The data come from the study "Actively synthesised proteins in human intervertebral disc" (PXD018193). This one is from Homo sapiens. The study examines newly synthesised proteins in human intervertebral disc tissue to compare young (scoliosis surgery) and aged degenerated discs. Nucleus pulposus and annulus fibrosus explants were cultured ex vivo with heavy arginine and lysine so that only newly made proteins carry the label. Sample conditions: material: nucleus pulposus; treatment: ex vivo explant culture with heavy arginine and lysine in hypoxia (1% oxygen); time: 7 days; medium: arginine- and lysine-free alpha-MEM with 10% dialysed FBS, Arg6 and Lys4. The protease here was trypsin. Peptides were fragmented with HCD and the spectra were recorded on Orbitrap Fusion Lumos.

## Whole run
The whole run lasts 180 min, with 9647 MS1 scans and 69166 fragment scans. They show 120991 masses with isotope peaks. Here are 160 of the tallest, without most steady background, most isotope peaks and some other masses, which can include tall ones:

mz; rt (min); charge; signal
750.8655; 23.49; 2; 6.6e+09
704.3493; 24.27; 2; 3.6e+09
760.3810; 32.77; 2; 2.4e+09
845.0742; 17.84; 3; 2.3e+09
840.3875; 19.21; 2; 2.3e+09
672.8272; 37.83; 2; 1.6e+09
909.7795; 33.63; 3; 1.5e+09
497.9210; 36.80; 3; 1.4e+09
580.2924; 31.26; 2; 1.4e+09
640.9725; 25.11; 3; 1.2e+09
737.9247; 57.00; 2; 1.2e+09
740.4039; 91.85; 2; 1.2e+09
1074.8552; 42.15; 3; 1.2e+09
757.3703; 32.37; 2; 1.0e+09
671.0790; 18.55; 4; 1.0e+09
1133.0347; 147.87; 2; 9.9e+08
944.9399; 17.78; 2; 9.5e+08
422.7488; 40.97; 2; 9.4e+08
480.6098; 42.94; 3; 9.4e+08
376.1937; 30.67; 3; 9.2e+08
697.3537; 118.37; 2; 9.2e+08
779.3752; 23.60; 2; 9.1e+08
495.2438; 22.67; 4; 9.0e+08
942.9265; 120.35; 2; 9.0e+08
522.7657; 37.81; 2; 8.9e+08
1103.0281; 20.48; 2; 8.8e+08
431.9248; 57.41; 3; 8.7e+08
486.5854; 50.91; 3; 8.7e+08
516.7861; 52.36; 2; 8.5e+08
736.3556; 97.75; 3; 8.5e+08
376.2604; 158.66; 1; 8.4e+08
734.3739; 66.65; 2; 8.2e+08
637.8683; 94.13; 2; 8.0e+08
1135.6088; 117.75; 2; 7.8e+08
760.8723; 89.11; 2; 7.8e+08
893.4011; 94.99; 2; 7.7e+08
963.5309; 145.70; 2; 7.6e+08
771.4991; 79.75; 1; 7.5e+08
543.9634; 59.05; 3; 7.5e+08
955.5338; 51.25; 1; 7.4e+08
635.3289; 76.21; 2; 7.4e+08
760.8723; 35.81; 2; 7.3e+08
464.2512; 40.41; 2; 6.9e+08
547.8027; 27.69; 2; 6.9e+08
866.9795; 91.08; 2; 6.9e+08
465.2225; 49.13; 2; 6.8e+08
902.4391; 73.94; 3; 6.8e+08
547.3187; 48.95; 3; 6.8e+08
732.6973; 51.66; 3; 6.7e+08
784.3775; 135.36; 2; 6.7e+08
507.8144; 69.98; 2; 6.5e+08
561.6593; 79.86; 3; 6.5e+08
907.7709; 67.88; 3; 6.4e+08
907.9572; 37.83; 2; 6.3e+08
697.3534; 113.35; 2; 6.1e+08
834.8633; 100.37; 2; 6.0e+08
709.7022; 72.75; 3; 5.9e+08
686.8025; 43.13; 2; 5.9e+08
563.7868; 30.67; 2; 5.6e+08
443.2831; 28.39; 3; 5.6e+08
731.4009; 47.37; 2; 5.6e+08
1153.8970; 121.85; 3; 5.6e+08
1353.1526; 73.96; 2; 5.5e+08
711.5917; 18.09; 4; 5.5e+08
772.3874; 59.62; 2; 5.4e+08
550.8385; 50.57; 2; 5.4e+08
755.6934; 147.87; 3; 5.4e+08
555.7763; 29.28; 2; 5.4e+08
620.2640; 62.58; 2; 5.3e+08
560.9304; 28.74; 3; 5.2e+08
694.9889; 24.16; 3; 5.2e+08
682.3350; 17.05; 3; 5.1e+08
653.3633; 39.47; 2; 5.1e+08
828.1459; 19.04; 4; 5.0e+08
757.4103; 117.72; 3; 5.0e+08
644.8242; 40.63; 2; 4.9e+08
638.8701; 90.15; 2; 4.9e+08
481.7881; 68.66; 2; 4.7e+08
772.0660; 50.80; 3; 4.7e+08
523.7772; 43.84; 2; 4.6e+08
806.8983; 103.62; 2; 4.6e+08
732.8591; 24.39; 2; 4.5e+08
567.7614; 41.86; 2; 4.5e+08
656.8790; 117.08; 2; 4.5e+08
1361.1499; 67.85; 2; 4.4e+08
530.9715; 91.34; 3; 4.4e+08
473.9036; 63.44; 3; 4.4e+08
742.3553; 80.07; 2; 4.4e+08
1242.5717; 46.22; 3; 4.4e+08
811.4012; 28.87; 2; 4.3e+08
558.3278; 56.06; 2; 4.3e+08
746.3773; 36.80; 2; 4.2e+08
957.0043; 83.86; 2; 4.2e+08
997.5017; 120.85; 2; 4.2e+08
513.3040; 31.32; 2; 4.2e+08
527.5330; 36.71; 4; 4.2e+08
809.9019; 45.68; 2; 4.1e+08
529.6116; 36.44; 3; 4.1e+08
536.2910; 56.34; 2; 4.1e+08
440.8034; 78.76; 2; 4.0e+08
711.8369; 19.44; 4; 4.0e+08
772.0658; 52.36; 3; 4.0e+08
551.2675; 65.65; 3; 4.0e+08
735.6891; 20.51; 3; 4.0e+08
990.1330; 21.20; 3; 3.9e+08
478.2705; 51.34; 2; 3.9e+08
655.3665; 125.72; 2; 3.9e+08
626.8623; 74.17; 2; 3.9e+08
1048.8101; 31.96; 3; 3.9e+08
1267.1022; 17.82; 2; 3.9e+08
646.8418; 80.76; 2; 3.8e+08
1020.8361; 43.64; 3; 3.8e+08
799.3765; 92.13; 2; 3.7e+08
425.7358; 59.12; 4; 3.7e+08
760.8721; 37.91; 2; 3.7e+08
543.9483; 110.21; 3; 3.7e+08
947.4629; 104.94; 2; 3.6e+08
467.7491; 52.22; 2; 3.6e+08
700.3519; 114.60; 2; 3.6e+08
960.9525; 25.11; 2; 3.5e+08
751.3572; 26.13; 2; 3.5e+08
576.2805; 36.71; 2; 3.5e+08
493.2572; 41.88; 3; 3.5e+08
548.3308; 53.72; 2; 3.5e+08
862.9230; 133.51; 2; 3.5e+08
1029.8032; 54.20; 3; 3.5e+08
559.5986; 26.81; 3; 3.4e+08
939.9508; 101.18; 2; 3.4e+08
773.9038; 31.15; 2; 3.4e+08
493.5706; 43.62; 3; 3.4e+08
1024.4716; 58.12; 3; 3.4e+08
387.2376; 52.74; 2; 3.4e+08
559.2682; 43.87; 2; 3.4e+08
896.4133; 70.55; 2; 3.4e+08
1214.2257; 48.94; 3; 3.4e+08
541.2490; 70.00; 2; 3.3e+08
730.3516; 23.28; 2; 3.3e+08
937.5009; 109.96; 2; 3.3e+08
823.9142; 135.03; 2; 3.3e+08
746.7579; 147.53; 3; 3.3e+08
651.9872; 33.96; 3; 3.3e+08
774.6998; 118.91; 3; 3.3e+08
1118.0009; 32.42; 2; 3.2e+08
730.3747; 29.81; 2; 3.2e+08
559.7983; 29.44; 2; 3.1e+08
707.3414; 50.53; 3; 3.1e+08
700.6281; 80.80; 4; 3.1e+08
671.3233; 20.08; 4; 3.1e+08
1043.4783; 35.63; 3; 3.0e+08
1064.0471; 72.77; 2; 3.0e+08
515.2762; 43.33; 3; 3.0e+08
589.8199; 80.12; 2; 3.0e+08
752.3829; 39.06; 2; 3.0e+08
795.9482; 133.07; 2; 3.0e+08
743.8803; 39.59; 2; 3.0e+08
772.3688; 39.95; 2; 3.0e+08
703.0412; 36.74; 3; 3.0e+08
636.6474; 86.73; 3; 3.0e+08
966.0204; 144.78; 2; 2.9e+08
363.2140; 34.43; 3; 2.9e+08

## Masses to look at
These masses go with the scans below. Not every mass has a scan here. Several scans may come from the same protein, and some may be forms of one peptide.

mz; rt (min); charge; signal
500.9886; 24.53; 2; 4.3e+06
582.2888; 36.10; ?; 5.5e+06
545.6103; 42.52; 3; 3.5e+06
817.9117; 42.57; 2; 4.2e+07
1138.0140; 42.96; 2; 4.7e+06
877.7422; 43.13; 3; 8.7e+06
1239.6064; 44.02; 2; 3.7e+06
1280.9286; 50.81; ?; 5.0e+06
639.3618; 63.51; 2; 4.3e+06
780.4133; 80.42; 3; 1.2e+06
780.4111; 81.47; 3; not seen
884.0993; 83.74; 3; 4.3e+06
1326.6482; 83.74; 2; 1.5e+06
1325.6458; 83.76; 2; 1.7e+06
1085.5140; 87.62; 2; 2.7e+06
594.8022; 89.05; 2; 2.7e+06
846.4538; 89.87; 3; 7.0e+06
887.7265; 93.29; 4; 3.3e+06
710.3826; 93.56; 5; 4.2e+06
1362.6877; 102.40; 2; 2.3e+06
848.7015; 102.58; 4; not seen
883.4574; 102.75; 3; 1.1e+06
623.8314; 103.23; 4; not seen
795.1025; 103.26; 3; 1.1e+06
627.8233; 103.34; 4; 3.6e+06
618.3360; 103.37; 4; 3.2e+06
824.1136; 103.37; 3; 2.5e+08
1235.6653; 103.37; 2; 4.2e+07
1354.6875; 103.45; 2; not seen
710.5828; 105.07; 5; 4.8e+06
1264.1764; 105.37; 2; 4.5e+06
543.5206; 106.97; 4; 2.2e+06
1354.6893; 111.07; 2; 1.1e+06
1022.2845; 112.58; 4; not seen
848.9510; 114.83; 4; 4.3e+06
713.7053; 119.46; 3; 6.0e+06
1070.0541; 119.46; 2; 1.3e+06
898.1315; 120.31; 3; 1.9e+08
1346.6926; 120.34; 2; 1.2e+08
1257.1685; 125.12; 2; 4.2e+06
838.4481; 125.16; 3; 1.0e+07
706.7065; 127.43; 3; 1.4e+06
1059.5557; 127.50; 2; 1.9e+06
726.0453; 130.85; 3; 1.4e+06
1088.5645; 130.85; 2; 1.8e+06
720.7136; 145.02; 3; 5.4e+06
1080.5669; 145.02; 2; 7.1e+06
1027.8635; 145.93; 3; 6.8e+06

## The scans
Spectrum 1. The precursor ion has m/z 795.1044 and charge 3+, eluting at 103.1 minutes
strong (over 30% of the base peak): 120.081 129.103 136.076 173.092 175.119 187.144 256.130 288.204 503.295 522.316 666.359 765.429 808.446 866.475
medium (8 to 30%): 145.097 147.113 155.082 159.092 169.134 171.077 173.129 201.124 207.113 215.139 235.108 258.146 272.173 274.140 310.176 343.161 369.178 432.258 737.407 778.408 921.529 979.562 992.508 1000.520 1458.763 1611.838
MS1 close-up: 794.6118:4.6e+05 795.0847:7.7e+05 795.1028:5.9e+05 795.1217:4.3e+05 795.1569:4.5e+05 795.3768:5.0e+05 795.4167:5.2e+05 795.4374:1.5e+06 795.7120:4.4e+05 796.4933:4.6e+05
Matches: {"TATISGLKPGVDYTITVYAVTGR": "90%"}
Fragment assignments: 136.08: imm. Y, 145.10: a2, 155.08: b2-H2O, 173.09: b2, 173.13: IS-CO internal, 175.12: y1, 187.14: TI-CO internal, 201.12: IS internal, 207.11: YA-CO internal, 215.14: TI internal, 235.11: YA internal, 256.13: b3-H2O, 258.15: ISG internal, 274.14: b3, 369.18: PGVD internal, 432.26: y4, 503.30: y5, 666.36: y6, 765.43: y7, 866.48: y8, 979.56: y9, 1611.84: y15

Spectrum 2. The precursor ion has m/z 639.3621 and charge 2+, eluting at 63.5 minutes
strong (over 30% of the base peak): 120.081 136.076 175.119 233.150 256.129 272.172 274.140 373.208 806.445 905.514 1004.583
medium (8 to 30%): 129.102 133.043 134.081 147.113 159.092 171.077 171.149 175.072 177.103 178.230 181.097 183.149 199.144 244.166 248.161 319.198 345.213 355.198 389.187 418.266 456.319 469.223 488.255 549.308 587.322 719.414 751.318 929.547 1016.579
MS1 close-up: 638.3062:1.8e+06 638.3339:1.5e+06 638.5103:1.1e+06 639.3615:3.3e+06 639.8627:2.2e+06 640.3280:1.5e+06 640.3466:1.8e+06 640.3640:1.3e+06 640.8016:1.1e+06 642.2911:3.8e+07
Matches: {"SSVVVSGLMVATK": "99%"}
Fragment assignments: 129.10: y1-H2O, 147.11: y1, 171.15: VV-CO internal, 175.07: b2, 199.14: VV internal, 248.16: y2, 256.13: b3-H2O, 274.14: b3, 319.20: y3, 345.21: a4, 355.20: b4-H2O, 373.21: b4, 389.19: SGLM internal, 418.27: y4, 549.31: y5, 719.41: y7, 806.45: y8, 905.51: y9, 1004.58: y10

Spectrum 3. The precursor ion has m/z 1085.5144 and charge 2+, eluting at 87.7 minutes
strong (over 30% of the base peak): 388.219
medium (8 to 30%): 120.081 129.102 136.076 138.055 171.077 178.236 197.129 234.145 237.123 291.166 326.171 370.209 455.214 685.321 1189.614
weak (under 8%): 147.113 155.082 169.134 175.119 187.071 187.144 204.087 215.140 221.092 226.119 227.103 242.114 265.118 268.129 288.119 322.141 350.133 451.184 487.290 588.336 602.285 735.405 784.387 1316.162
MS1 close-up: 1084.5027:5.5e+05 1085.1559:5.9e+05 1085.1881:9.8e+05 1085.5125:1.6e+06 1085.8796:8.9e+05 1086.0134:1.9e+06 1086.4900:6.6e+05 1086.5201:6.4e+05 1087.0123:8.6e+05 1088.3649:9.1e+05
Matches: {"ITYGETGGN[Deamidated]SPVQ[Deamidated]EFTVPGSK": "80%", "something else": "20%"}
Fragment assignments: 120.08: imm. F, 129.10: y1-H2O, 136.08: imm. Y, 147.11: y1, 155.08: PG internal, 187.07: GE internal, 187.14: a2, 197.13: b2-H2O, 215.14: b2, 221.09: YG internal, 234.15: y2, 237.12: TY-CO internal, 242.11: PGS internal, 265.12: TY internal, 288.12: GET internal, 291.17: y3, 322.14: TYG internal, 326.17: PVQ[Deamidated] internal, 350.13: YGE internal, 370.21: y4-H2O, 388.22: y4, 451.18: TYGE internal, 455.21: PVQ[Deamidated]E internal, 487.29: y5, 588.34: y6, 602.29: PVQ[Deamidated]EF internal, 735.41: y7, 1189.61: y11

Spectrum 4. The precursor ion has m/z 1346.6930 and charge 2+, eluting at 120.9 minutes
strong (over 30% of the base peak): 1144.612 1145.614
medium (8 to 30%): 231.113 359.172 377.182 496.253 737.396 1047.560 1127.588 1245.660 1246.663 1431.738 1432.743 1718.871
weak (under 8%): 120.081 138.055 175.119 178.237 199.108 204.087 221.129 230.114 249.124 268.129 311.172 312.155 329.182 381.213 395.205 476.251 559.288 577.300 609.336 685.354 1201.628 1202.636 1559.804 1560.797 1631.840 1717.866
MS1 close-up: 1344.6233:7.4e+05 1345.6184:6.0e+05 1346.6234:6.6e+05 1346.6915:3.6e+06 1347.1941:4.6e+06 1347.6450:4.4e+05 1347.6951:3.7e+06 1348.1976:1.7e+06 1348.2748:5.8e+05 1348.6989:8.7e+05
Matches: {"FTQVTPTSLSAQWTPPNVQLTGYR": "99%"}
Fragment assignments: 120.08: imm. F, 175.12: y1, 199.11: TP internal, 221.13: a2, 230.11: TQ internal, 231.11: b2-H2O, 249.12: b2, 311.17: PNV internal, 329.18: TQV internal, 359.17: b3-H2O, 377.18: b3, 395.21: y3, 476.25: b4, 496.25: y4, 559.29: b5-H2O, 577.30: b5, 609.34: y5, 737.40: y6, 1047.56: y9, 1127.59: y10-NH3, 1144.61: y10, 1145.61: y10 13C, 1245.66: y11, 1246.66: y11 13C, 1431.74: y12, 1432.74: y12 13C, 1559.80: y13, 1560.80: y13 13C, 1717.87: y15, 1718.87: y15 13C

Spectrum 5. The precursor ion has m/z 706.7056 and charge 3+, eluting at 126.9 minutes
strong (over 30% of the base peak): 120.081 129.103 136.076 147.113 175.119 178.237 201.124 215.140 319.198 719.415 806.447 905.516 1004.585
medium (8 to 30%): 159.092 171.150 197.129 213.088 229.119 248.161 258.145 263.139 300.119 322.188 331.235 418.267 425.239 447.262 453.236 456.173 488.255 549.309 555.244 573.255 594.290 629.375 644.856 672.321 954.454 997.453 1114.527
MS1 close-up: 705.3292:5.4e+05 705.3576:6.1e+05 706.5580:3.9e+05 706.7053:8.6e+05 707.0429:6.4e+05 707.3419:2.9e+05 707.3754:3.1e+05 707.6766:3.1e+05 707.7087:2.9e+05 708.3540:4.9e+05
Against scan 2, this peptide measures about 840.39 Da heavier. Shared peaks include that scan's y2, y3, y4, y5, y7, y8, y9 and y10. Moved by the same mass: that scan's b3 to 1114.53 (b11 here).
Matches: {"EIN[Deamidated]LAPDSSSVVVSGLMVATK": "85%", "something else": "15%"}
Fragment assignments: 129.10: y1-H2O, 147.11: y1, 201.12: y4-NH3 2+, 213.09: PD internal, 215.14: a2, 229.12: IN[Deamidated] internal, 248.16: y2, 258.15: SGL internal, 300.12: PDS internal, 319.20: y3, 418.27: y4, 453.24: b4-H2O, 549.31: y5, 573.26: PDSSSV internal, 719.42: y7, 806.45: y8, 905.52: y9, 997.45: b10-H2O, 1004.59: y10, 1114.53: b11

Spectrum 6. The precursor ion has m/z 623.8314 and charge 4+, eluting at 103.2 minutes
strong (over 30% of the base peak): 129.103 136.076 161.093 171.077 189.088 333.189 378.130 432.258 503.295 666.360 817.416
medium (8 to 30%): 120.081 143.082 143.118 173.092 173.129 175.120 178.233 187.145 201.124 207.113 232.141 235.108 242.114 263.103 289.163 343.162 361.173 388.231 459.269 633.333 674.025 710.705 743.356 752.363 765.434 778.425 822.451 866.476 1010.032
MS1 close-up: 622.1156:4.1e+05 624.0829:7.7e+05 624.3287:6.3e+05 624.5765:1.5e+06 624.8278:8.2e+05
Compared with scan 1, the neutral mass is about 109.01 Da heavier. Recurring here: scan 1's y1, y4, y5, y6, y7 and y8.
Matches: {"STATISGLKPGVDYTITVYAVTGR, carrying a sodium ion in place of a proton (+21.982 Da) at an undetermined site": "90%"}
Fragment assignments: 136.08: imm. Y, 161.09: a2, 171.08: b2-H2O, 173.09: TA internal, 173.13: IS-CO internal, 175.12: y1, 189.09: b2, 201.12: IS internal, 207.11: YA-CO internal, 232.14: y2, 235.11: YA internal, 242.11: b3-H2O, 333.19: y3, 343.16: b4-H2O, 361.17: b4, 432.26: y4, 503.30: y5, 666.36: y6, 765.43: y7, 817.42: y15 2+, 866.48: y8, 1010.03: y19 2+

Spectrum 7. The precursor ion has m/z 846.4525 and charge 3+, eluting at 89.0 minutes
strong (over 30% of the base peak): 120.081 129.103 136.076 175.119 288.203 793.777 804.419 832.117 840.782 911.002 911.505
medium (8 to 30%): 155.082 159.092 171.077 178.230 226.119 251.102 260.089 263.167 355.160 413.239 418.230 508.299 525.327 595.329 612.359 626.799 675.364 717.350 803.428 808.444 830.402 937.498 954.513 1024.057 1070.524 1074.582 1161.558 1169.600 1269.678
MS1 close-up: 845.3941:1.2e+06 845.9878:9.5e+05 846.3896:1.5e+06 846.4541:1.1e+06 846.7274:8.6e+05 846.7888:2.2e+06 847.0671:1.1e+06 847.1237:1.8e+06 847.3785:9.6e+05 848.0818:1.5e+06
Matches: no peptide assigned

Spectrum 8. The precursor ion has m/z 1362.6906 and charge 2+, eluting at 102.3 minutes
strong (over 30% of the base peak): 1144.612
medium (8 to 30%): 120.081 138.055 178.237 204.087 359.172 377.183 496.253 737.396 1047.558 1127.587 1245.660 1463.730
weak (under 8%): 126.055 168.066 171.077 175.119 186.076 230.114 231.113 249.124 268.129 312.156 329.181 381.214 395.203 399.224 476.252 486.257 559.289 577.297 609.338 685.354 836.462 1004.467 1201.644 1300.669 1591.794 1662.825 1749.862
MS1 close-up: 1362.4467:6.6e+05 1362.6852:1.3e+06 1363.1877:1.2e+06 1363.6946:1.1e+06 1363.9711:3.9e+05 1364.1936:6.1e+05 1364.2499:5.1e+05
Against scan 4, the neutral mass is about 32.00 Da heavier. Shared peaks include that scan's y1, y3, y4, y5, y6, y9, y10 and y11. Moved by the same mass: that scan's y12 to 1463.73, y13 to 1591.79, y15 to 1749.86.
Matches: {"FTQVTPTSLSAQW[Dioxidation]TPPNVQLTGYR": "90%"}
Fragment assignments: 120.08: imm. F, 175.12: y1, 230.11: TQ internal, 231.11: b2-H2O, 249.12: b2, 329.18: TQV internal, 359.17: b3-H2O, 377.18: b3, 395.20: y3, 399.22: VTPT internal, 476.25: b4, 486.26: PTSLS internal, 496.25: y4, 559.29: b5-H2O, 577.30: b5, 609.34: y5, 737.40: y6, 836.46: y7, 1047.56: y9, 1127.59: y10-NH3, 1144.61: y10, 1245.66: y11, 1463.73: y12, 1591.79: y13, 1662.83: y14, 1749.86: y15

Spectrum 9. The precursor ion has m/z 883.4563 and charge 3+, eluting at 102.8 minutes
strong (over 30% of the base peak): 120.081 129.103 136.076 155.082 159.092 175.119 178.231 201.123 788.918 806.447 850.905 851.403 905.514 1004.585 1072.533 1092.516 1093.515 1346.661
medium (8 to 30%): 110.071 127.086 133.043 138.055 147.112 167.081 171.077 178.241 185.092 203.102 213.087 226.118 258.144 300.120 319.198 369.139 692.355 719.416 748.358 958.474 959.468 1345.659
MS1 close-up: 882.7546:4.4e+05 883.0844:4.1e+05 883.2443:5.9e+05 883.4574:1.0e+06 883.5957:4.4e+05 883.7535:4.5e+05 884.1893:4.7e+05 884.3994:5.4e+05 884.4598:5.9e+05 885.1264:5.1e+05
Compared with scan 5, this peptide measures about 530.25 Da heavier. Recurring here: that scan's y1, y3, y7, y8, y9 and y10.
Matches: {"TGPM[Oxidation]KEIN[Deamidated]LAPDSSSVVVSGLMVATK": "55%", "TGP[Oxidation]MKEIN[Deamidated]LAPDSSSVVVSGLMVATK": "25%", "something else": "20%"}
Same sequence; the site is what is uncertain.
Fragment assignments (first sequence): 129.10: y1-H2O, 147.11: y1, 201.12: y4-NH3 2+, 258.14: SGL internal, 300.12: PDS internal, 319.20: y3, 719.42: y7, 788.92: y16 2+, 806.45: y8, 905.51: y9, 1004.59: y10, 1072.53: b10

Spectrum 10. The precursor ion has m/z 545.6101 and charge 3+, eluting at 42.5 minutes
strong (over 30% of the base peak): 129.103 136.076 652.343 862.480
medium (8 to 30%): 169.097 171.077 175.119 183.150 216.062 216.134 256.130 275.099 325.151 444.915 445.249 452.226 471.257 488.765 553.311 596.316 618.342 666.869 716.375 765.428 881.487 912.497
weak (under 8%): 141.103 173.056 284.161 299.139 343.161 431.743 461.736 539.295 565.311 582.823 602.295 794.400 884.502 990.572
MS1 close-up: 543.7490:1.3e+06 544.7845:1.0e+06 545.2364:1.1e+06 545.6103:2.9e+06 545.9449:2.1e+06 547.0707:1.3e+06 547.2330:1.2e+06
Matches: {"[Carbamyl]-GDSPASSKPISINYR": "85%", "something else": "15%"}
Fragment assignments: 136.08: imm. Y, 141.10: PA-CO internal, 169.10: PA internal, 175.12: y1, 216.06: b2, 216.13: SK internal, 256.13: SPA internal, 275.10: a3, 343.16: SPAS internal, 431.74: y7 2+, 444.92: y12 3+, 445.25: y12 3+ 13C, 452.23: y3, 471.26: PASSK internal, 565.31: y4, 582.82: y10 2+, 618.34: y11 2+, 652.34: y5, 666.87: y12 2+, 765.43: y6, 862.48: y7, 990.57: y8

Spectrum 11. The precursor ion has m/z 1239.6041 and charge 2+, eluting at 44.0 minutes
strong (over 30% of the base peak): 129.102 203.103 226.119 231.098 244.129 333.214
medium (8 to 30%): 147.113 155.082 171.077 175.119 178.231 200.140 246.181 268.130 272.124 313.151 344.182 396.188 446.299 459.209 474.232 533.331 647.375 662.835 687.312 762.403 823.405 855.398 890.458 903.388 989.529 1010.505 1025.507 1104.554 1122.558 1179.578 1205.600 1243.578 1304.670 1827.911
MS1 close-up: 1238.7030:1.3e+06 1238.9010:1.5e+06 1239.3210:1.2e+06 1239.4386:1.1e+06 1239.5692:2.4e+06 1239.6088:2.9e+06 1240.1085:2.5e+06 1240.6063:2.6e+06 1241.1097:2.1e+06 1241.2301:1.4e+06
Matches: {"TEIDKPSQM[Oxidation]QVTDVQDNSISVK": "99%"}
Fragment assignments: 129.10: y1-H2O, 147.11: y1, 203.10: a2, 231.10: b2, 244.13: DK internal, 246.18: y2, 313.15: PSQ internal, 333.21: y3, 344.18: b3, 446.30: y4, 459.21: b4, 533.33: y5, 647.38: y6, 687.31: PSQM[Oxidation]QV internal, 762.40: y7, 890.46: y8, 989.53: y9, 1010.51: y18 2+, 1104.55: y10, 1205.60: y11, 1304.67: y12, 1827.91: y17-CH4SO

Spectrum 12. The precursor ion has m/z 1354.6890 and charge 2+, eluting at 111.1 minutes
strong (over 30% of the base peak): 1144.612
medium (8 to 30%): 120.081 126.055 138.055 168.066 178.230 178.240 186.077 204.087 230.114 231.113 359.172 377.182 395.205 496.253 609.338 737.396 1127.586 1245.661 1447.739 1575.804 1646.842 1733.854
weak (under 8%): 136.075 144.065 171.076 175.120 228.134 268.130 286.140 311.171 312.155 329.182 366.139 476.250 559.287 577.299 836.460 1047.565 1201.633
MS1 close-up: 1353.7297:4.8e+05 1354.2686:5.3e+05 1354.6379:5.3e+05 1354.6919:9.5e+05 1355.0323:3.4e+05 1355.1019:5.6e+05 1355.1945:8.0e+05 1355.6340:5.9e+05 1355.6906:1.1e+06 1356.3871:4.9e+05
Against scan 4, this peptide measures about 15.99 Da heavier. The peaks in common include scan 4's y1, y3, y4, y5, y6, y9, y10 and y11. Shifted by that mass: that scan's y12 to 1447.74, y13 to 1575.80, y15 to 1733.85.
Matches: {"FTQVTPTSLSAQW[Oxidation]TPPNVQLTGYR": "90%"}
Fragment assignments: 120.08: imm. F, 136.08: imm. Y, 175.12: y1, 228.13: QV internal, 230.11: TQ internal, 231.11: b2-H2O, 268.13: PTS-H2O internal, 286.14: PTS internal, 311.17: PNV internal, 329.18: TQV internal, 359.17: b3-H2O, 377.18: b3, 395.21: y3, 476.25: b4, 496.25: y4, 559.29: b5-H2O, 577.30: b5, 609.34: y5, 737.40: y6, 836.46: y7, 1047.57: y9, 1127.59: y10-NH3, 1144.61: y10, 1245.66: y11, 1447.74: y12, 1575.80: y13, 1646.84: y14, 1733.85: y15

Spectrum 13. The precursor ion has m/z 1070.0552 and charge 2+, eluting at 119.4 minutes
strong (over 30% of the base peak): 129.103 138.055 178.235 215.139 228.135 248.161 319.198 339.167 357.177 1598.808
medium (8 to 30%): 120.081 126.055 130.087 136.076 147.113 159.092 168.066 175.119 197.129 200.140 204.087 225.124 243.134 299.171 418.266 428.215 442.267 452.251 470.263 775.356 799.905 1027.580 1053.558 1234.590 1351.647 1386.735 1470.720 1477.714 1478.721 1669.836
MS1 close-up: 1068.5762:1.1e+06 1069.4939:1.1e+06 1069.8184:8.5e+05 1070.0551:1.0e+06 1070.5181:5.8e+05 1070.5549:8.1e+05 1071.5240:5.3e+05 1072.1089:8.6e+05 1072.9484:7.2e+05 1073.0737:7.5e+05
Against scan 5, the neutral mass is about 21.00 Da heavier. The peaks in common include scan 5's y1, y2, y3 and y4.
Matches: {"EINLAPDSSSVVVSGLMVATK + a sodium ion in place of a proton (+21.982 Da) (site open)": "90%"}
Fragment assignments: 129.10: y1-H2O, 130.09: y1-NH3, 147.11: y1, 200.14: IN-CO internal, 215.14: a2, 225.12: b2-H2O, 228.14: IN internal, 243.13: b2, 248.16: y2, 299.17: NLA internal, 319.20: y3, 339.17: b3-H2O, 357.18: b3, 418.27: y4, 442.27: a4, 452.25: b4-H2O, 470.26: b4, 775.36: b7, 799.91: y16 2+, 1234.59: b12, 1477.71: b15, 1478.72: b15 13C, 1598.81: y16, 1669.84: y17

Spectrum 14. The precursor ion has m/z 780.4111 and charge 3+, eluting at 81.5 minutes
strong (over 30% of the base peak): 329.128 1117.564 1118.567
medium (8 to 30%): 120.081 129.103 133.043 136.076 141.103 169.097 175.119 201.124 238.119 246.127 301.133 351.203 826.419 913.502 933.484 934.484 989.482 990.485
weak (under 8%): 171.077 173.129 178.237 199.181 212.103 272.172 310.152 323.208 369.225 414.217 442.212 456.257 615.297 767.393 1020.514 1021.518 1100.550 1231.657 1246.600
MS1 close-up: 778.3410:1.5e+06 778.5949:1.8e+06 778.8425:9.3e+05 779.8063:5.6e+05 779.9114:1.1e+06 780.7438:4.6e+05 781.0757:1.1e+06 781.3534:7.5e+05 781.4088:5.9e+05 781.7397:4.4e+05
Matches: {"DTLTSRPAQGVVTTLEN[Deamidated]VSPPR": "25%", "DTLTSRPAQ[Deamidated]GVVTTLENVSPPR": "10%", "something else": "65%"}
Same sequence; the site is what is uncertain.
Fragment assignments (first sequence): 175.12: y1, 272.17: y2, 369.23: y3, 456.26: y4, 933.48: b18-H2O 2+

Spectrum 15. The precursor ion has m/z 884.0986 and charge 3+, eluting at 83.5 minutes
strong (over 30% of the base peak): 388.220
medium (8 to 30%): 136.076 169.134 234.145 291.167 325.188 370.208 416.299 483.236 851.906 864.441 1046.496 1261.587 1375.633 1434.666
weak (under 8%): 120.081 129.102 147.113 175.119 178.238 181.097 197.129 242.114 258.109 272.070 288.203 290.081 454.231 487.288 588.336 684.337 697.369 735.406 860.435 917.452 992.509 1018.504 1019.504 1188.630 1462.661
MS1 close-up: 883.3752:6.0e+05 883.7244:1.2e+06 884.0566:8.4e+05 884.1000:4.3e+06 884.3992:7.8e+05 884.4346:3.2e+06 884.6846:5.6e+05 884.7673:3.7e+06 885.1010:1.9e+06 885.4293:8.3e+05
Matches: {"YYRITYGETGGNSPVQEFTVPGSK": "99%"}
Fragment assignments: 120.08: imm. F, 129.10: y1-H2O, 136.08: imm. Y, 147.11: y1, 169.13: PV-CO internal, 197.13: PV internal, 234.15: y2, 242.11: PGS internal, 258.11: QE internal, 291.17: y3, 325.19: PVQ internal, 370.21: y4-H2O, 388.22: y4, 454.23: PVQE internal, 483.24: b3, 487.29: y5, 588.34: y6, 697.37: b5, 735.41: y7, 860.44: b6, 864.44: y8, 917.45: b7, 992.51: y9, 1018.50: a8, 1019.50: a8 13C, 1046.50: b8, 1188.63: y11, 1261.59: b11, 1375.63: b12, 1434.67: a13, 1462.66: b13

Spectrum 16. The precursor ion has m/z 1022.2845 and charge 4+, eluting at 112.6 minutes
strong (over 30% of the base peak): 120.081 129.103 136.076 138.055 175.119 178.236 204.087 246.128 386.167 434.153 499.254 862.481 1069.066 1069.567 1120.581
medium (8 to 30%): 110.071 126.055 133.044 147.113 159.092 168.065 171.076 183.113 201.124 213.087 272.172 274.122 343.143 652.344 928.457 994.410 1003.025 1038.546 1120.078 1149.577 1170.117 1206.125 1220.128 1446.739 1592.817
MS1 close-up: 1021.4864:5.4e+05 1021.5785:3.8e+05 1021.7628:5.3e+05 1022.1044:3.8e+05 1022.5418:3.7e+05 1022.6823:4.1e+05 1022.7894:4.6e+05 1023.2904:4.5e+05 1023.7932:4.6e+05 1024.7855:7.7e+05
Matches: {"[Carbamyl]-STATISGLKPGVDYTITVYAVTGRGDSPASSKPISINYR": "25%", "something else": "75%"}
Fragment assignments: 136.08: imm. Y, 175.12: y1, 386.17: b4-H2O, 499.25: b5-H2O, 652.34: y5, 862.48: y7, 1003.03: y19 2+, 1038.55: y20 2+, 1120.08: y21 2+, 1120.58: y21 2+ 13C, 1170.12: b23 2+, 1220.13: y23 2+, 1592.82: y30 2+

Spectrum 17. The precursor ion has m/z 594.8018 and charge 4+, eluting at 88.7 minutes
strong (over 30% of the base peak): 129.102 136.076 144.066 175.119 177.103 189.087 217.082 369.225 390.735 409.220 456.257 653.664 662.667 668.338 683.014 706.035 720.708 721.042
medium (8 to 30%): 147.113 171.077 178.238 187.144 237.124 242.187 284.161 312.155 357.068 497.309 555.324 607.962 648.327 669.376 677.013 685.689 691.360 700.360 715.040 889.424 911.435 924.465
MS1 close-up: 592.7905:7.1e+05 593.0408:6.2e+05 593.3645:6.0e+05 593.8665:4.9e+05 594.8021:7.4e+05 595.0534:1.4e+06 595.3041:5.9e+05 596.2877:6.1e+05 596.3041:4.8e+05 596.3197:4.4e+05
Matches: {"DTLTSRPAQGVVTTLENVSPPR, carrying a calcium ion in place of two protons (+37.947 Da) at an undetermined site": "40%", "something else": "60%"}
Fragment assignments: 175.12: y1, 189.09: a2, 217.08: b2, 284.16: VSP internal, 312.16: b3-H2O, 369.23: y3, 456.26: y4, 555.32: y5, 683.01: y19 3+, 720.71: y20 3+, 721.04: y20 3+ 13C, 911.44: b17 2+

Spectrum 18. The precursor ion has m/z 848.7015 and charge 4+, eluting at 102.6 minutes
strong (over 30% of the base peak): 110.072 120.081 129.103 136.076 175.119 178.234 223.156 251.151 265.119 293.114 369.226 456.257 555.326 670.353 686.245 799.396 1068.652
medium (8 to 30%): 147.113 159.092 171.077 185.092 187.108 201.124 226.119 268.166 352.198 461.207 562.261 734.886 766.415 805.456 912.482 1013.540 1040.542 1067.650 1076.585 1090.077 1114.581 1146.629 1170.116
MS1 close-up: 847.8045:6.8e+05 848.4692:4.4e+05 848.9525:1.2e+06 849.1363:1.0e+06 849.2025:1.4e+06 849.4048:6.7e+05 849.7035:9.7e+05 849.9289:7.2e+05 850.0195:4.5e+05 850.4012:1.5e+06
Matches: {"YEVSVYALKDTLTSRPAQGVVTTLEN[Deamidated]VSPPR": "90%"}
Fragment assignments: 136.08: imm. Y, 175.12: y1, 185.09: SP internal, 187.11: VS internal, 201.12: VT internal, 265.12: a2, 293.11: b2, 352.20: y3-NH3, 369.23: y3, 456.26: y4, 461.21: b4-H2O, 555.33: y5, 670.35: y6, 799.40: y7, 912.48: y8, 1040.54: b19 2+, 1090.08: b20 2+, 1114.58: y10, 1170.12: y22 2+

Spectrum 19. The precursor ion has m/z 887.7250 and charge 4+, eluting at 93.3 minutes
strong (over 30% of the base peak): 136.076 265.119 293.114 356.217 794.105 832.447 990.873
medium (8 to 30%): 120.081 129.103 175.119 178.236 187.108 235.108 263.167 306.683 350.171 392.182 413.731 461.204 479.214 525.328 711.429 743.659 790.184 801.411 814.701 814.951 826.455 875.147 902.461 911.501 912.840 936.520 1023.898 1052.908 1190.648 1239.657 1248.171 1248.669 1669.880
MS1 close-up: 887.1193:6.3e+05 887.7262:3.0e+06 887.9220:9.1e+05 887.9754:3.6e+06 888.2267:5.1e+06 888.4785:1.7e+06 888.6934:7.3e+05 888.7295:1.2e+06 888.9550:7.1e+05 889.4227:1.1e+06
Compared with scan 18, the neutral mass is about 156.09 Da heavier. Shared peaks include scan 18's b2 and y1. Shifted by that mass, divided by the ion's charge: scan 18's y3 to 525.33 (y4 here), y5 to 711.43 (y6 here), y6 to 826.46 (y7 here), y22 2+ to 1248.17 (y23 2+ here).
Matches: {"YEVSVYALKDTLTSRPAQGVVTTLEN[Deamidated]VSPPRR": "90%"}
Fragment assignments: 136.08: imm. Y, 175.12: y1, 187.11: VS internal, 235.11: YA internal, 263.17: y4 2+, 265.12: a2, 293.11: b2, 306.68: y5 2+, 350.17: SVY internal, 356.22: y6 2+, 392.18: b3, 413.73: y7 2+, 461.20: b4-H2O, 479.21: b4, 525.33: y4, 711.43: y6, 794.11: y22 3+, 814.70: y30 4+, 814.95: y30 4+ 13C, 826.46: y7, 832.45: y23 3+, 875.15: y24 3+, 911.50: y17 2+, 912.84: y25 3+, 936.52: y26 3+, 990.87: y27 3+, 1023.90: y28 3+, 1052.91: y29 3+, 1190.65: y22 2+, 1239.66: y23-NH3 2+, 1248.17: y23 2+, 1248.67: y23 2+ 13C

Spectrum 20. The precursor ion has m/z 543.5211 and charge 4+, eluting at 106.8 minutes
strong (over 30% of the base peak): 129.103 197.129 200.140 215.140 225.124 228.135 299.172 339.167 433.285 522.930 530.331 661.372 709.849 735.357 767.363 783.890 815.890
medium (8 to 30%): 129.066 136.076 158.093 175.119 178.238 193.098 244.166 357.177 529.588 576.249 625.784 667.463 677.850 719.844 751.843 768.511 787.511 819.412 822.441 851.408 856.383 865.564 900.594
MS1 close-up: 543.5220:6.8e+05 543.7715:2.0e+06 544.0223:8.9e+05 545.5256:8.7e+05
Matches: {"EINLAPDSSSVVVSGLM[Oxidation]VATK + a calcium ion in place of two protons (+37.947 Da) (site open)": "40%", "something else": "60%"}
Fragment assignments: 129.10: y1-H2O, 215.14: a2, 225.12: b2-H2O, 299.17: NLA internal, 339.17: b3-H2O, 357.18: b3, 767.36: y15 2+, 783.89: y16-CH4SO 2+, 815.89: y16 2+, 819.41: y17-CH4SO 2+, 822.44: y8, 851.41: y17 2+

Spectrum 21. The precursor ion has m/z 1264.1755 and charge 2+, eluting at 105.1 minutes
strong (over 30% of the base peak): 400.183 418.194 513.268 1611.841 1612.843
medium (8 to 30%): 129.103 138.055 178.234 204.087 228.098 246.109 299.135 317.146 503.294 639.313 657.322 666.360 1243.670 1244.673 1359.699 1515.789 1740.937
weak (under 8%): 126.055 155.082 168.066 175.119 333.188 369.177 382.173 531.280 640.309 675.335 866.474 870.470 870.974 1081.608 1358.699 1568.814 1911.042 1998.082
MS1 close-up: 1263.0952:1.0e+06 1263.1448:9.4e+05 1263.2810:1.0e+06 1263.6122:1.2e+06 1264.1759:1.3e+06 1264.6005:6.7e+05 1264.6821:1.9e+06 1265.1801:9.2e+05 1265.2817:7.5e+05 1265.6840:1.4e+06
Against scan 6, this peptide measures about 35.04 Da heavier. Shared peaks include that scan's y1, y3, y5, y6 and y8.
Matches: {"[Carbamidomethyl]-STATISGLKPGVDYTITVYAVTGR": "75%", "something else": "25%"}
Fragment assignments: 155.08: PG internal, 175.12: y1, 228.10: b2-H2O, 246.11: b2, 299.14: b3-H2O, 317.15: b3, 333.19: y3, 369.18: PGVD internal, 400.18: b4-H2O, 418.19: b4, 503.29: y5, 513.27: b5-H2O, 531.28: b5, 657.32: b7-H2O, 666.36: y6, 675.34: b7, 866.47: y8, 870.47: y16 2+, 870.97: y16 2+ 13C, 1243.67: y11, 1244.67: y11 13C, 1358.70: y12, 1359.70: y12 13C, 1611.84: y15

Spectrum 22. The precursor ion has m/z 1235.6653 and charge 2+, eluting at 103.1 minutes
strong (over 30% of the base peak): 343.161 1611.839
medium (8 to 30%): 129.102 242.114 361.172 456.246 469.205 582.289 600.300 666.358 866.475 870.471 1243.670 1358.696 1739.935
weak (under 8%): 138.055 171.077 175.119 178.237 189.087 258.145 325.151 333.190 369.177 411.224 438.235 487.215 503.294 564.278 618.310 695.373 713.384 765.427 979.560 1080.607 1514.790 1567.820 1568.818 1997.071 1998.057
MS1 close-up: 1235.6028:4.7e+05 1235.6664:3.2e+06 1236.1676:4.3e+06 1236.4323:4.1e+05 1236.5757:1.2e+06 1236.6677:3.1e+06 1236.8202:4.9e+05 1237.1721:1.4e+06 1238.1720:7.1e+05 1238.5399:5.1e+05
Against scan 6, this peptide measures about 21.98 Da lighter. The peaks in common include that scan's b2, b4, y1, y3, y5, y6, y7 and y8.
Matches: {"STATISGLKPGVDYTITVYAVTGR": "99%"}
Fragment assignments: 171.08: b2-H2O, 175.12: y1, 189.09: b2, 242.11: b3-H2O, 258.15: ISG internal, 333.19: y3, 343.16: b4-H2O, 361.17: b4, 369.18: PGVD internal, 456.25: b5-H2O, 503.29: y5, 600.30: b7-H2O, 618.31: b7, 666.36: y6, 713.38: b8-H2O, 765.43: y7, 866.48: y8, 870.47: y16 2+, 979.56: y9, 1080.61: y10, 1243.67: y11, 1358.70: y12, 1514.79: y14, 1611.84: y15, 1739.94: y16, 1997.07: y19

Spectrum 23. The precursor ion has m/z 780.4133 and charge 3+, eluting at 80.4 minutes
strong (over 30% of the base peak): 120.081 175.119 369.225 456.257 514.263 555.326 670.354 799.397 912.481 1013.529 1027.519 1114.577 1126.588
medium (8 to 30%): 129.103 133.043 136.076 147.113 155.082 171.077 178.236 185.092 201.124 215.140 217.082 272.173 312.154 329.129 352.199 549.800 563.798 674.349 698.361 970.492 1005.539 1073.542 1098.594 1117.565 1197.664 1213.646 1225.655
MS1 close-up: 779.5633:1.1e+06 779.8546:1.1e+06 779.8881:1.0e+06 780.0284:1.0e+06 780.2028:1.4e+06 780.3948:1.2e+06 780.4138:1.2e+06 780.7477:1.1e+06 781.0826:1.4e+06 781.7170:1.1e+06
Relative to scan 18, the neutral mass is about 1052.56 Da lighter. Recurring here: scan 18's y1, y3, y4, y5, y6, y7, y8 and y10. Moved by the same mass, divided by the ion's charge: that scan's b19 2+ to 514.26 (b10 2+ here), b20 2+ to 563.80 (b11 2+ here).
Matches: {"DTLTSRPAQGVVTTLEN[Deamidated]VSPPR": "99%"}
Fragment assignments: 175.12: y1, 185.09: SP internal, 201.12: VT internal, 215.14: TL internal, 217.08: b2, 272.17: y2, 312.15: b3-H2O, 352.20: y3-NH3, 369.23: y3, 456.26: y4, 514.26: b10 2+, 555.33: y5, 563.80: b11 2+, 670.35: y6, 674.35: b6, 799.40: y7, 912.48: y8, 970.49: b9, 1005.54: y19 2+, 1013.53: y9, 1027.52: b10, 1098.59: a11, 1114.58: y10, 1126.59: b11, 1197.66: a12, 1213.65: y11, 1225.66: b12

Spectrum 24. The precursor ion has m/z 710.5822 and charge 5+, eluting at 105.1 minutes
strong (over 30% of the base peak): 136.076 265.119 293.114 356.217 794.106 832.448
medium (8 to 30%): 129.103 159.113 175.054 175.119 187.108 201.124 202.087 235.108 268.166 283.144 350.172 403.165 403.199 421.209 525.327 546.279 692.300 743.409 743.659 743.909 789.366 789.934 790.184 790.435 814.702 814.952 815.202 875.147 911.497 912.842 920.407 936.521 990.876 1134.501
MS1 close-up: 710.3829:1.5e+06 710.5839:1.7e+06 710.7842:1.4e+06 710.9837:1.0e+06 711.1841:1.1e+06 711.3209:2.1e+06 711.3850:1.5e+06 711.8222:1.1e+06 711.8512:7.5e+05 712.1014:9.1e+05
Matches: {"YEVSVYALKDTLTSRPAQGVVTTLEN[Deamidated]VSPPRR picked at isotope +1": "45%", "something else": "55%"}
Fragment assignments: 136.08: imm. Y, 159.11: VS-CO internal, 175.12: y1, 187.11: VS internal, 201.12: VT internal, 235.11: YA internal, 265.12: a2, 293.11: b2, 350.17: SVY internal, 356.22: y6 2+, 421.21: SVYA internal, 525.33: y4, 794.11: y22 3+, 832.45: y23 3+, 875.15: y24 3+, 911.50: y17 2+, 912.84: y25 3+, 936.52: y26 3+, 990.88: y27 3+

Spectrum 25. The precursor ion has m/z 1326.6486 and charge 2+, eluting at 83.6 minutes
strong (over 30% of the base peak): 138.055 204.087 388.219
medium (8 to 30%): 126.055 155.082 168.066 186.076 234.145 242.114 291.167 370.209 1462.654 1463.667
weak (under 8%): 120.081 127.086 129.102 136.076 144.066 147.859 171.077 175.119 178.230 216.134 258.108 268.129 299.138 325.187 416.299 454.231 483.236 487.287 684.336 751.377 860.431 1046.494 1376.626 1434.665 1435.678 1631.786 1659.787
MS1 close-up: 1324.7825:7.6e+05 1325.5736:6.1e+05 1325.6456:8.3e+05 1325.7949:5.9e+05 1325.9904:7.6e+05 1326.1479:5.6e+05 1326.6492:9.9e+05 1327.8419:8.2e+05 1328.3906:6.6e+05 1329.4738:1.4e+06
Matches: {"YYRITYGETGGNSPVQEFTVPGSK picked at isotope +2": "85%", "something else": "15%"}
Fragment assignments: 120.08: imm. F, 129.10: y1-H2O, 136.08: imm. Y, 216.13: y2-H2O, 234.15: y2, 242.11: PGS internal, 291.17: y3, 299.14: a2, 325.19: PVQ internal, 370.21: y4-H2O, 388.22: y4, 454.23: PVQE internal, 483.24: b3, 487.29: y5, 860.43: b6, 1046.49: b8, 1434.67: a13, 1435.68: a13 13C, 1462.65: b13, 1463.67: b13 13C

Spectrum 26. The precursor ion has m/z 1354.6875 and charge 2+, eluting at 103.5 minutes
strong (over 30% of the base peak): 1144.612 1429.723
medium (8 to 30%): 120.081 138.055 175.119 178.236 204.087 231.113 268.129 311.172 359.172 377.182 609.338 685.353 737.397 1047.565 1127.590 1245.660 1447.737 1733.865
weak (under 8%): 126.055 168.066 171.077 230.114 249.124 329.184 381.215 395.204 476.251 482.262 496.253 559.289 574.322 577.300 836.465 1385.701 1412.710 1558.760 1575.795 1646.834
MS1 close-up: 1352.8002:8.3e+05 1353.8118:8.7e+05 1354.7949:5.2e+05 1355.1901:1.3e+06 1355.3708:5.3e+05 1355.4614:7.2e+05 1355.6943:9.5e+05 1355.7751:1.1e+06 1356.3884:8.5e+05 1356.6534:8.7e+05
The same precursor as scan 12, but 8 min earlier. The peaks in common include that scan's y7, y9, y10, y11, y12, y13, y14 and y15.
Matches: {"FTQVTPTSLSAQW[Oxidation]TPPNVQLTGYR": "90%"}
Fragment assignments: 120.08: imm. F, 175.12: y1, 230.11: TQ internal, 231.11: b2-H2O, 249.12: b2, 311.17: PNV internal, 329.18: TQV internal, 359.17: b3-H2O, 377.18: b3, 395.20: y3, 476.25: b4, 496.25: y4, 559.29: b5-H2O, 577.30: b5, 609.34: y5, 737.40: y6, 836.47: y7, 1047.57: y9, 1127.59: y10-NH3, 1144.61: y10, 1245.66: y11, 1429.72: y12-H2O, 1447.74: y12, 1558.76: y13-NH3, 1575.80: y13, 1646.83: y14, 1733.87: y15

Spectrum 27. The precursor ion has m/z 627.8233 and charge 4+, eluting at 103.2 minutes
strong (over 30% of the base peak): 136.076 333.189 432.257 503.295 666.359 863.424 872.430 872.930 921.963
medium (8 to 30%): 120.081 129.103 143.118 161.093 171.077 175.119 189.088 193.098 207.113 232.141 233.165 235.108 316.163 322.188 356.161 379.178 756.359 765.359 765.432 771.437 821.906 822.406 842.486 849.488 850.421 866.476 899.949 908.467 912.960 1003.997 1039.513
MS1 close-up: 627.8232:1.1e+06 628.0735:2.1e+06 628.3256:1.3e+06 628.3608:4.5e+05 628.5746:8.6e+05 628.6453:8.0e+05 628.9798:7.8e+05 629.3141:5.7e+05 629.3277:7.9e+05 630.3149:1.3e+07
Matches: {"STATISGLKPGVDYTITVYAVTGR + a calcium ion in place of two protons (+37.947 Da) (site open)": "40%", "something else": "60%"}
Fragment assignments: 136.08: imm. Y, 161.09: a2, 171.08: b2-H2O, 175.12: y1, 189.09: b2, 207.11: YA-CO internal, 232.14: y2, 235.11: YA internal, 316.16: y3-NH3, 333.19: y3, 432.26: y4, 503.30: y5, 666.36: y6, 756.36: b15-H2O 2+, 765.36: b15 2+, 765.43: y7, 821.91: b16 2+, 822.41: b16 2+ 13C, 863.42: b17-H2O 2+, 866.48: y8, 872.43: b17 2+, 872.93: b17 2+ 13C, 912.96: b18-H2O 2+, 921.96: b18 2+

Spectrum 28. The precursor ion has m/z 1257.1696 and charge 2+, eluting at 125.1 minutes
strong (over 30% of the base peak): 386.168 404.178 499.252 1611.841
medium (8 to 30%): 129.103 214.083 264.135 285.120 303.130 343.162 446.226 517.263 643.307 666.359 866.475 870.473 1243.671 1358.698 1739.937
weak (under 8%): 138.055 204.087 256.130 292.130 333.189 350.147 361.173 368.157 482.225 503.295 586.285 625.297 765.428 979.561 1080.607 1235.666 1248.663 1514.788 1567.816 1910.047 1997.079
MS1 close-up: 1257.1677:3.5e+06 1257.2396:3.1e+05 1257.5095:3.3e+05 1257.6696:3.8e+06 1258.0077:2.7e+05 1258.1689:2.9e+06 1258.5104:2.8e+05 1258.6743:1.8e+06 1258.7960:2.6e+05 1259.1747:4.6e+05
Relative to scan 22, the neutral mass is about 43.01 Da heavier. Shared peaks include scan 22's y10, y11, y12, y14, y15, y16, y16 2+ and y19. Moved by the same mass: that scan's b4 to 404.18.
Matches: {"[Carbamyl]-STATISGLKPGVDYTITVYAVTGR": "90%"}
Fragment assignments: 214.08: b2-H2O, 285.12: b3-H2O, 303.13: b3, 333.19: y3, 386.17: b4-H2O, 404.18: b4, 499.25: b5-H2O, 503.30: y5, 517.26: b5, 586.29: b6-H2O, 643.31: b7-H2O, 666.36: y6, 765.43: y7, 866.48: y8, 870.47: y16 2+, 979.56: y9, 1080.61: y10, 1243.67: y11, 1248.66: p-NH3 2+, 1358.70: y12, 1514.79: y14, 1611.84: y15, 1739.94: y16, 1910.05: y18, 1997.08: y19

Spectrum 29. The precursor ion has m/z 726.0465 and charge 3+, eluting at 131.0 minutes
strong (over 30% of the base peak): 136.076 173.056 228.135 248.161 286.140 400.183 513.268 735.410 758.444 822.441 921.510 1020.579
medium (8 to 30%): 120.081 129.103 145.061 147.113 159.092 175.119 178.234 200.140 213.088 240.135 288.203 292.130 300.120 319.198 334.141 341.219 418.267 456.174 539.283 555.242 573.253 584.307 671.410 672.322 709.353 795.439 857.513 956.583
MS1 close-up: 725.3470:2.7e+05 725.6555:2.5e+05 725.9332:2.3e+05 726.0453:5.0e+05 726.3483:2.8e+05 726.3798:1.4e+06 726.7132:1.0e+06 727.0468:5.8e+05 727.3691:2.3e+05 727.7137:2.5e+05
Relative to scan 13, the neutral mass is about 37.02 Da heavier. The peaks in common include that scan's y1, y2, y3 and y4.
Matches: {"[Carbamyl]-EINLAPDSSSVVVSGLM[Oxidation]VATK": "90%"}
Fragment assignments: 129.10: y1-H2O, 145.06: a1, 147.11: y1, 173.06: b1, 200.14: IN-CO internal, 213.09: PD internal, 228.14: IN internal, 248.16: y2, 286.14: b2, 300.12: PDS internal, 319.20: y3, 341.22: INL internal, 400.18: b3, 418.27: y4, 513.27: b4, 573.25: PDSSSV internal, 584.31: b5, 671.41: y7-CH4SO, 735.41: y7, 758.44: y8-CH4SO, 822.44: y8, 857.51: y9-CH4SO, 921.51: y9, 956.58: y10-CH4SO, 1020.58: y10

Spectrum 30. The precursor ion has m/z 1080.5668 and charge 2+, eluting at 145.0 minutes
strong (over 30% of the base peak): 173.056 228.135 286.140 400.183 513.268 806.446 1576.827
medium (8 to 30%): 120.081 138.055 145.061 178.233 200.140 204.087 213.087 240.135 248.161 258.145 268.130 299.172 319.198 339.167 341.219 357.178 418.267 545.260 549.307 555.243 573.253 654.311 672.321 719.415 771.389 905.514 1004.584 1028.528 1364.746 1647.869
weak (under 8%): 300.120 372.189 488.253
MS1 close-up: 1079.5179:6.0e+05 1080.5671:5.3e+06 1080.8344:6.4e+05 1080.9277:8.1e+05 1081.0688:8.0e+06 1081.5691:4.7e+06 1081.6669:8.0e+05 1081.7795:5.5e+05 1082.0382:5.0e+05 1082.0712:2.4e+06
Compared with scan 29, the neutral mass is about 16.00 Da lighter. The peaks in common include scan 29's b1, b2, b3, b4, y2, y3 and y4. Moved by the same mass: scan 29's y7 to 719.42, y8 to 806.45, y9 to 905.51, y10 to 1004.58.
Matches: {"[Carbamyl]-EINLAPDSSSVVVSGLMVATK": "90%"}
Fragment assignments: 145.06: a1, 173.06: b1, 200.14: IN-CO internal, 213.09: PD internal, 228.14: IN internal, 248.16: y2, 258.15: a2, 268.13: b2-H2O, 286.14: b2, 299.17: NLA internal, 300.12: PDS internal, 319.20: y3, 341.22: INL internal, 372.19: a3, 400.18: b3, 418.27: y4, 513.27: b4, 549.31: y5, 573.25: PDSSSV internal, 719.42: y7, 806.45: y8, 905.51: y9, 1004.58: y10, 1364.75: y14, 1576.83: y16, 1647.87: y17

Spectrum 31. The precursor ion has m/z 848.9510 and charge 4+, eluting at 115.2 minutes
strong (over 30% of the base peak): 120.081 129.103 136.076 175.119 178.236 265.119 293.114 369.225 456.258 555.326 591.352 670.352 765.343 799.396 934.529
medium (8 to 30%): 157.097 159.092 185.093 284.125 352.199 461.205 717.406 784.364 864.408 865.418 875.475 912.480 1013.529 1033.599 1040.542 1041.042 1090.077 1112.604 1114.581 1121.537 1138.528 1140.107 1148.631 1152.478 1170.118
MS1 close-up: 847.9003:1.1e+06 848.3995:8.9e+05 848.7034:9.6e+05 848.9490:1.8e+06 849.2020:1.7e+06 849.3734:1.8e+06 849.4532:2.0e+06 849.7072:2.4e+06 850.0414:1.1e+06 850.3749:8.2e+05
Matches: {"YEVSVYALKDTLTSRPAQGVVTTLEN[Deamidated]VSPPR picked at isotope +1": "90%"}
Fragment assignments: 129.10: GV-CO internal, 136.08: imm. Y, 157.10: GV internal, 175.12: y1, 185.09: SP internal, 265.12: a2, 293.11: b2, 352.20: y3-NH3, 369.23: y3, 456.26: y4, 461.21: b4-H2O, 555.33: y5, 670.35: y6, 799.40: y7, 912.48: y8, 1013.53: y9, 1040.54: b19 2+, 1041.04: b19 2+ 13C, 1090.08: b20 2+, 1112.60: y21 2+, 1114.58: y10, 1170.12: y22 2+

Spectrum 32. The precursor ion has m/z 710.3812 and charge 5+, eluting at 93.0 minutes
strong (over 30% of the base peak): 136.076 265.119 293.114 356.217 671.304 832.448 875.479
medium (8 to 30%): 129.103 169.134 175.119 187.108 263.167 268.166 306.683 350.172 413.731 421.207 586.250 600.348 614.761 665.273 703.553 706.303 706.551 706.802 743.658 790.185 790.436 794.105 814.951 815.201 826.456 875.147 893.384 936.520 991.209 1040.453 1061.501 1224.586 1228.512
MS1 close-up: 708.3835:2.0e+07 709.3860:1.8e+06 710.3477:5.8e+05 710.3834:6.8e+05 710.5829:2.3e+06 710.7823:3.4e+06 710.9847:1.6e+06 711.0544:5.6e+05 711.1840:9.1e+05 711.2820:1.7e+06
The same neutral mass as scan 19, in a different charge state and at about the same time. The peaks in common include that scan's y5 2+, y6 2+, y7, y7 2+, y22 3+, y23 3+, y24 3+ and y26 3+.
Matches: {"YEVSVYALKDTLTSRPAQGVVTTLEN[Deamidated]VSPPRR": "85%", "something else": "15%"}
Fragment assignments: 136.08: imm. Y, 175.12: y1, 187.11: VS internal, 263.17: y4 2+, 265.12: a2, 293.11: b2, 306.68: y5 2+, 350.17: SVY internal, 356.22: y6 2+, 413.73: y7 2+, 421.21: SVYA internal, 794.11: y22 3+, 826.46: y7, 832.45: y23 3+, 875.15: y24 3+, 875.48: y24 3+ 13C, 936.52: y26 3+

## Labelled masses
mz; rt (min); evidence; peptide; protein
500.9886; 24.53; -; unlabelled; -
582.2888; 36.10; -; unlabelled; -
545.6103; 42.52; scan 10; [Carbamyl]-GDSPASSKPISINYR; FN1
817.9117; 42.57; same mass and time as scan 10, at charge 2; [Carbamyl]-GDSPASSKPISINYR; FN1
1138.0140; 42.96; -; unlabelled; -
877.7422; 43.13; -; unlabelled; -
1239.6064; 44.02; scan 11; TEIDKPSQM[Oxidation]QVTDVQDNSISVK; FN1
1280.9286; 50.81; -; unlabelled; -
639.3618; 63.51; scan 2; SSVVVSGLMVATK; FN1
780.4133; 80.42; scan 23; DTLTSRPAQGVVTTLEN[Deamidated]VSPPR; FN1
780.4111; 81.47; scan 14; DTLTSRPAQGVVTTLEN[Deamidated]VSPPR (only a guess); FN1, if the peptide is right
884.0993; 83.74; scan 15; YYRITYGETGGNSPVQEFTVPGSK; FN1
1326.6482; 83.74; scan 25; YYRITYGETGGNSPVQEFTVPGSK picked at isotope +2; FN1
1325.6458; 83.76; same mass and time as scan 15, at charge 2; YYRITYGETGGNSPVQEFTVPGSK; FN1
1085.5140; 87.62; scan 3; ITYGETGGN[Deamidated]SPVQ[Deamidated]EFTVPGSK (uncertain); FN1, if the peptide is right
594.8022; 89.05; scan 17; DTLTSRPAQGVVTTLENVSPPR with a calcium ion in place of two protons (+37.947 Da); the site is not settled (only a guess); FN1, if the peptide is right
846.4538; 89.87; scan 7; unlabelled; -
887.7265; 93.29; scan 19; YEVSVYALKDTLTSRPAQGVVTTLEN[Deamidated]VSPPRR; FN1
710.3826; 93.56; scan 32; YEVSVYALKDTLTSRPAQGVVTTLEN[Deamidated]VSPPRR; FN1
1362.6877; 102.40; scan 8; FTQVTPTSLSAQW[Dioxidation]TPPNVQLTGYR; FN1
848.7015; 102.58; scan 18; YEVSVYALKDTLTSRPAQGVVTTLEN[Deamidated]VSPPR; FN1
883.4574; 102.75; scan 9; TGPM[Oxidation]KEIN[Deamidated]LAPDSSSVVVSGLMVATK (uncertain); FN1, if the peptide is right
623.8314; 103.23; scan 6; STATISGLKPGVDYTITVYAVTGR with a sodium ion in place of a proton (+21.982 Da); the site is not settled; FN1
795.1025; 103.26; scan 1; TATISGLKPGVDYTITVYAVTGR; FN1
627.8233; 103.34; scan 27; STATISGLKPGVDYTITVYAVTGR plus a calcium ion in place of two protons (+37.947 Da), site not determined (only a guess); FN1, if the peptide is right
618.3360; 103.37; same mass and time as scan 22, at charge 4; STATISGLKPGVDYTITVYAVTGR; FN1
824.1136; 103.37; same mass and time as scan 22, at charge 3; STATISGLKPGVDYTITVYAVTGR; FN1
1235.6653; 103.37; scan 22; STATISGLKPGVDYTITVYAVTGR; FN1
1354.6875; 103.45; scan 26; FTQVTPTSLSAQW[Oxidation]TPPNVQLTGYR; FN1
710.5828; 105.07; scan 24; YEVSVYALKDTLTSRPAQGVVTTLEN[Deamidated]VSPPRR picked at isotope +1 (only a guess); FN1, if the peptide is right
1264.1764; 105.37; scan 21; [Carbamidomethyl]-STATISGLKPGVDYTITVYAVTGR (uncertain); FN1, if the peptide is right
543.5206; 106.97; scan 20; EINLAPDSSSVVVSGLM[Oxidation]VATK and a calcium ion in place of two protons (+37.947 Da), position not fixed by the fragments (only a guess); FN1, if the peptide is right
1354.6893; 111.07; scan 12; FTQVTPTSLSAQW[Oxidation]TPPNVQLTGYR; FN1
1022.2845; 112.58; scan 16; [Carbamyl]-STATISGLKPGVDYTITVYAVTGRGDSPASSKPISINYR (only a guess); FN1, if the peptide is right
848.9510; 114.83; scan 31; YEVSVYALKDTLTSRPAQGVVTTLEN[Deamidated]VSPPR picked at isotope +1; FN1
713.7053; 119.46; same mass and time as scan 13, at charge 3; EINLAPDSSSVVVSGLMVATK and a sodium ion in place of a proton (+21.982 Da), position not fixed by the fragments; FN1
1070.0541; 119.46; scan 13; EINLAPDSSSVVVSGLMVATK with a sodium ion in place of a proton (+21.982 Da); the site is not settled; FN1
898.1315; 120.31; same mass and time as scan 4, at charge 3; FTQVTPTSLSAQWTPPNVQLTGYR; FN1
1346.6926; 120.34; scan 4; FTQVTPTSLSAQWTPPNVQLTGYR; FN1
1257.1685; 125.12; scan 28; [Carbamyl]-STATISGLKPGVDYTITVYAVTGR; FN1
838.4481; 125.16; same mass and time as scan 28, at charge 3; [Carbamyl]-STATISGLKPGVDYTITVYAVTGR; FN1
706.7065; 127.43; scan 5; EIN[Deamidated]LAPDSSSVVVSGLMVATK; FN1
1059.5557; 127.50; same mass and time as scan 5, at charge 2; EIN[Deamidated]LAPDSSSVVVSGLMVATK; FN1
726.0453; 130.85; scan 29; [Carbamyl]-EINLAPDSSSVVVSGLM[Oxidation]VATK; FN1
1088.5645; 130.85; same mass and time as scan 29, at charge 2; [Carbamyl]-EINLAPDSSSVVVSGLM[Oxidation]VATK; FN1
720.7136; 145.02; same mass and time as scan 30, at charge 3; [Carbamyl]-EINLAPDSSSVVVSGLMVATK; FN1
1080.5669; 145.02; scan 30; [Carbamyl]-EINLAPDSSSVVVSGLMVATK; FN1
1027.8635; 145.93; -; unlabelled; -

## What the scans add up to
- Scans 1, 2, 4, 5, 6, 8, 10, 11, 12, 13, 15, 18, 19, 22, 23, 25, 26, 28, 29, 30, 31 and 32: 11 peptides of Fibronectin (FN1, P02751). These scans cover residues 1568-1652, 1821-1844 and 1858-1910 of its 2477 residues. Scans 3, 9, 14, 16, 17, 20, 21, 24 and 27 may belong here too.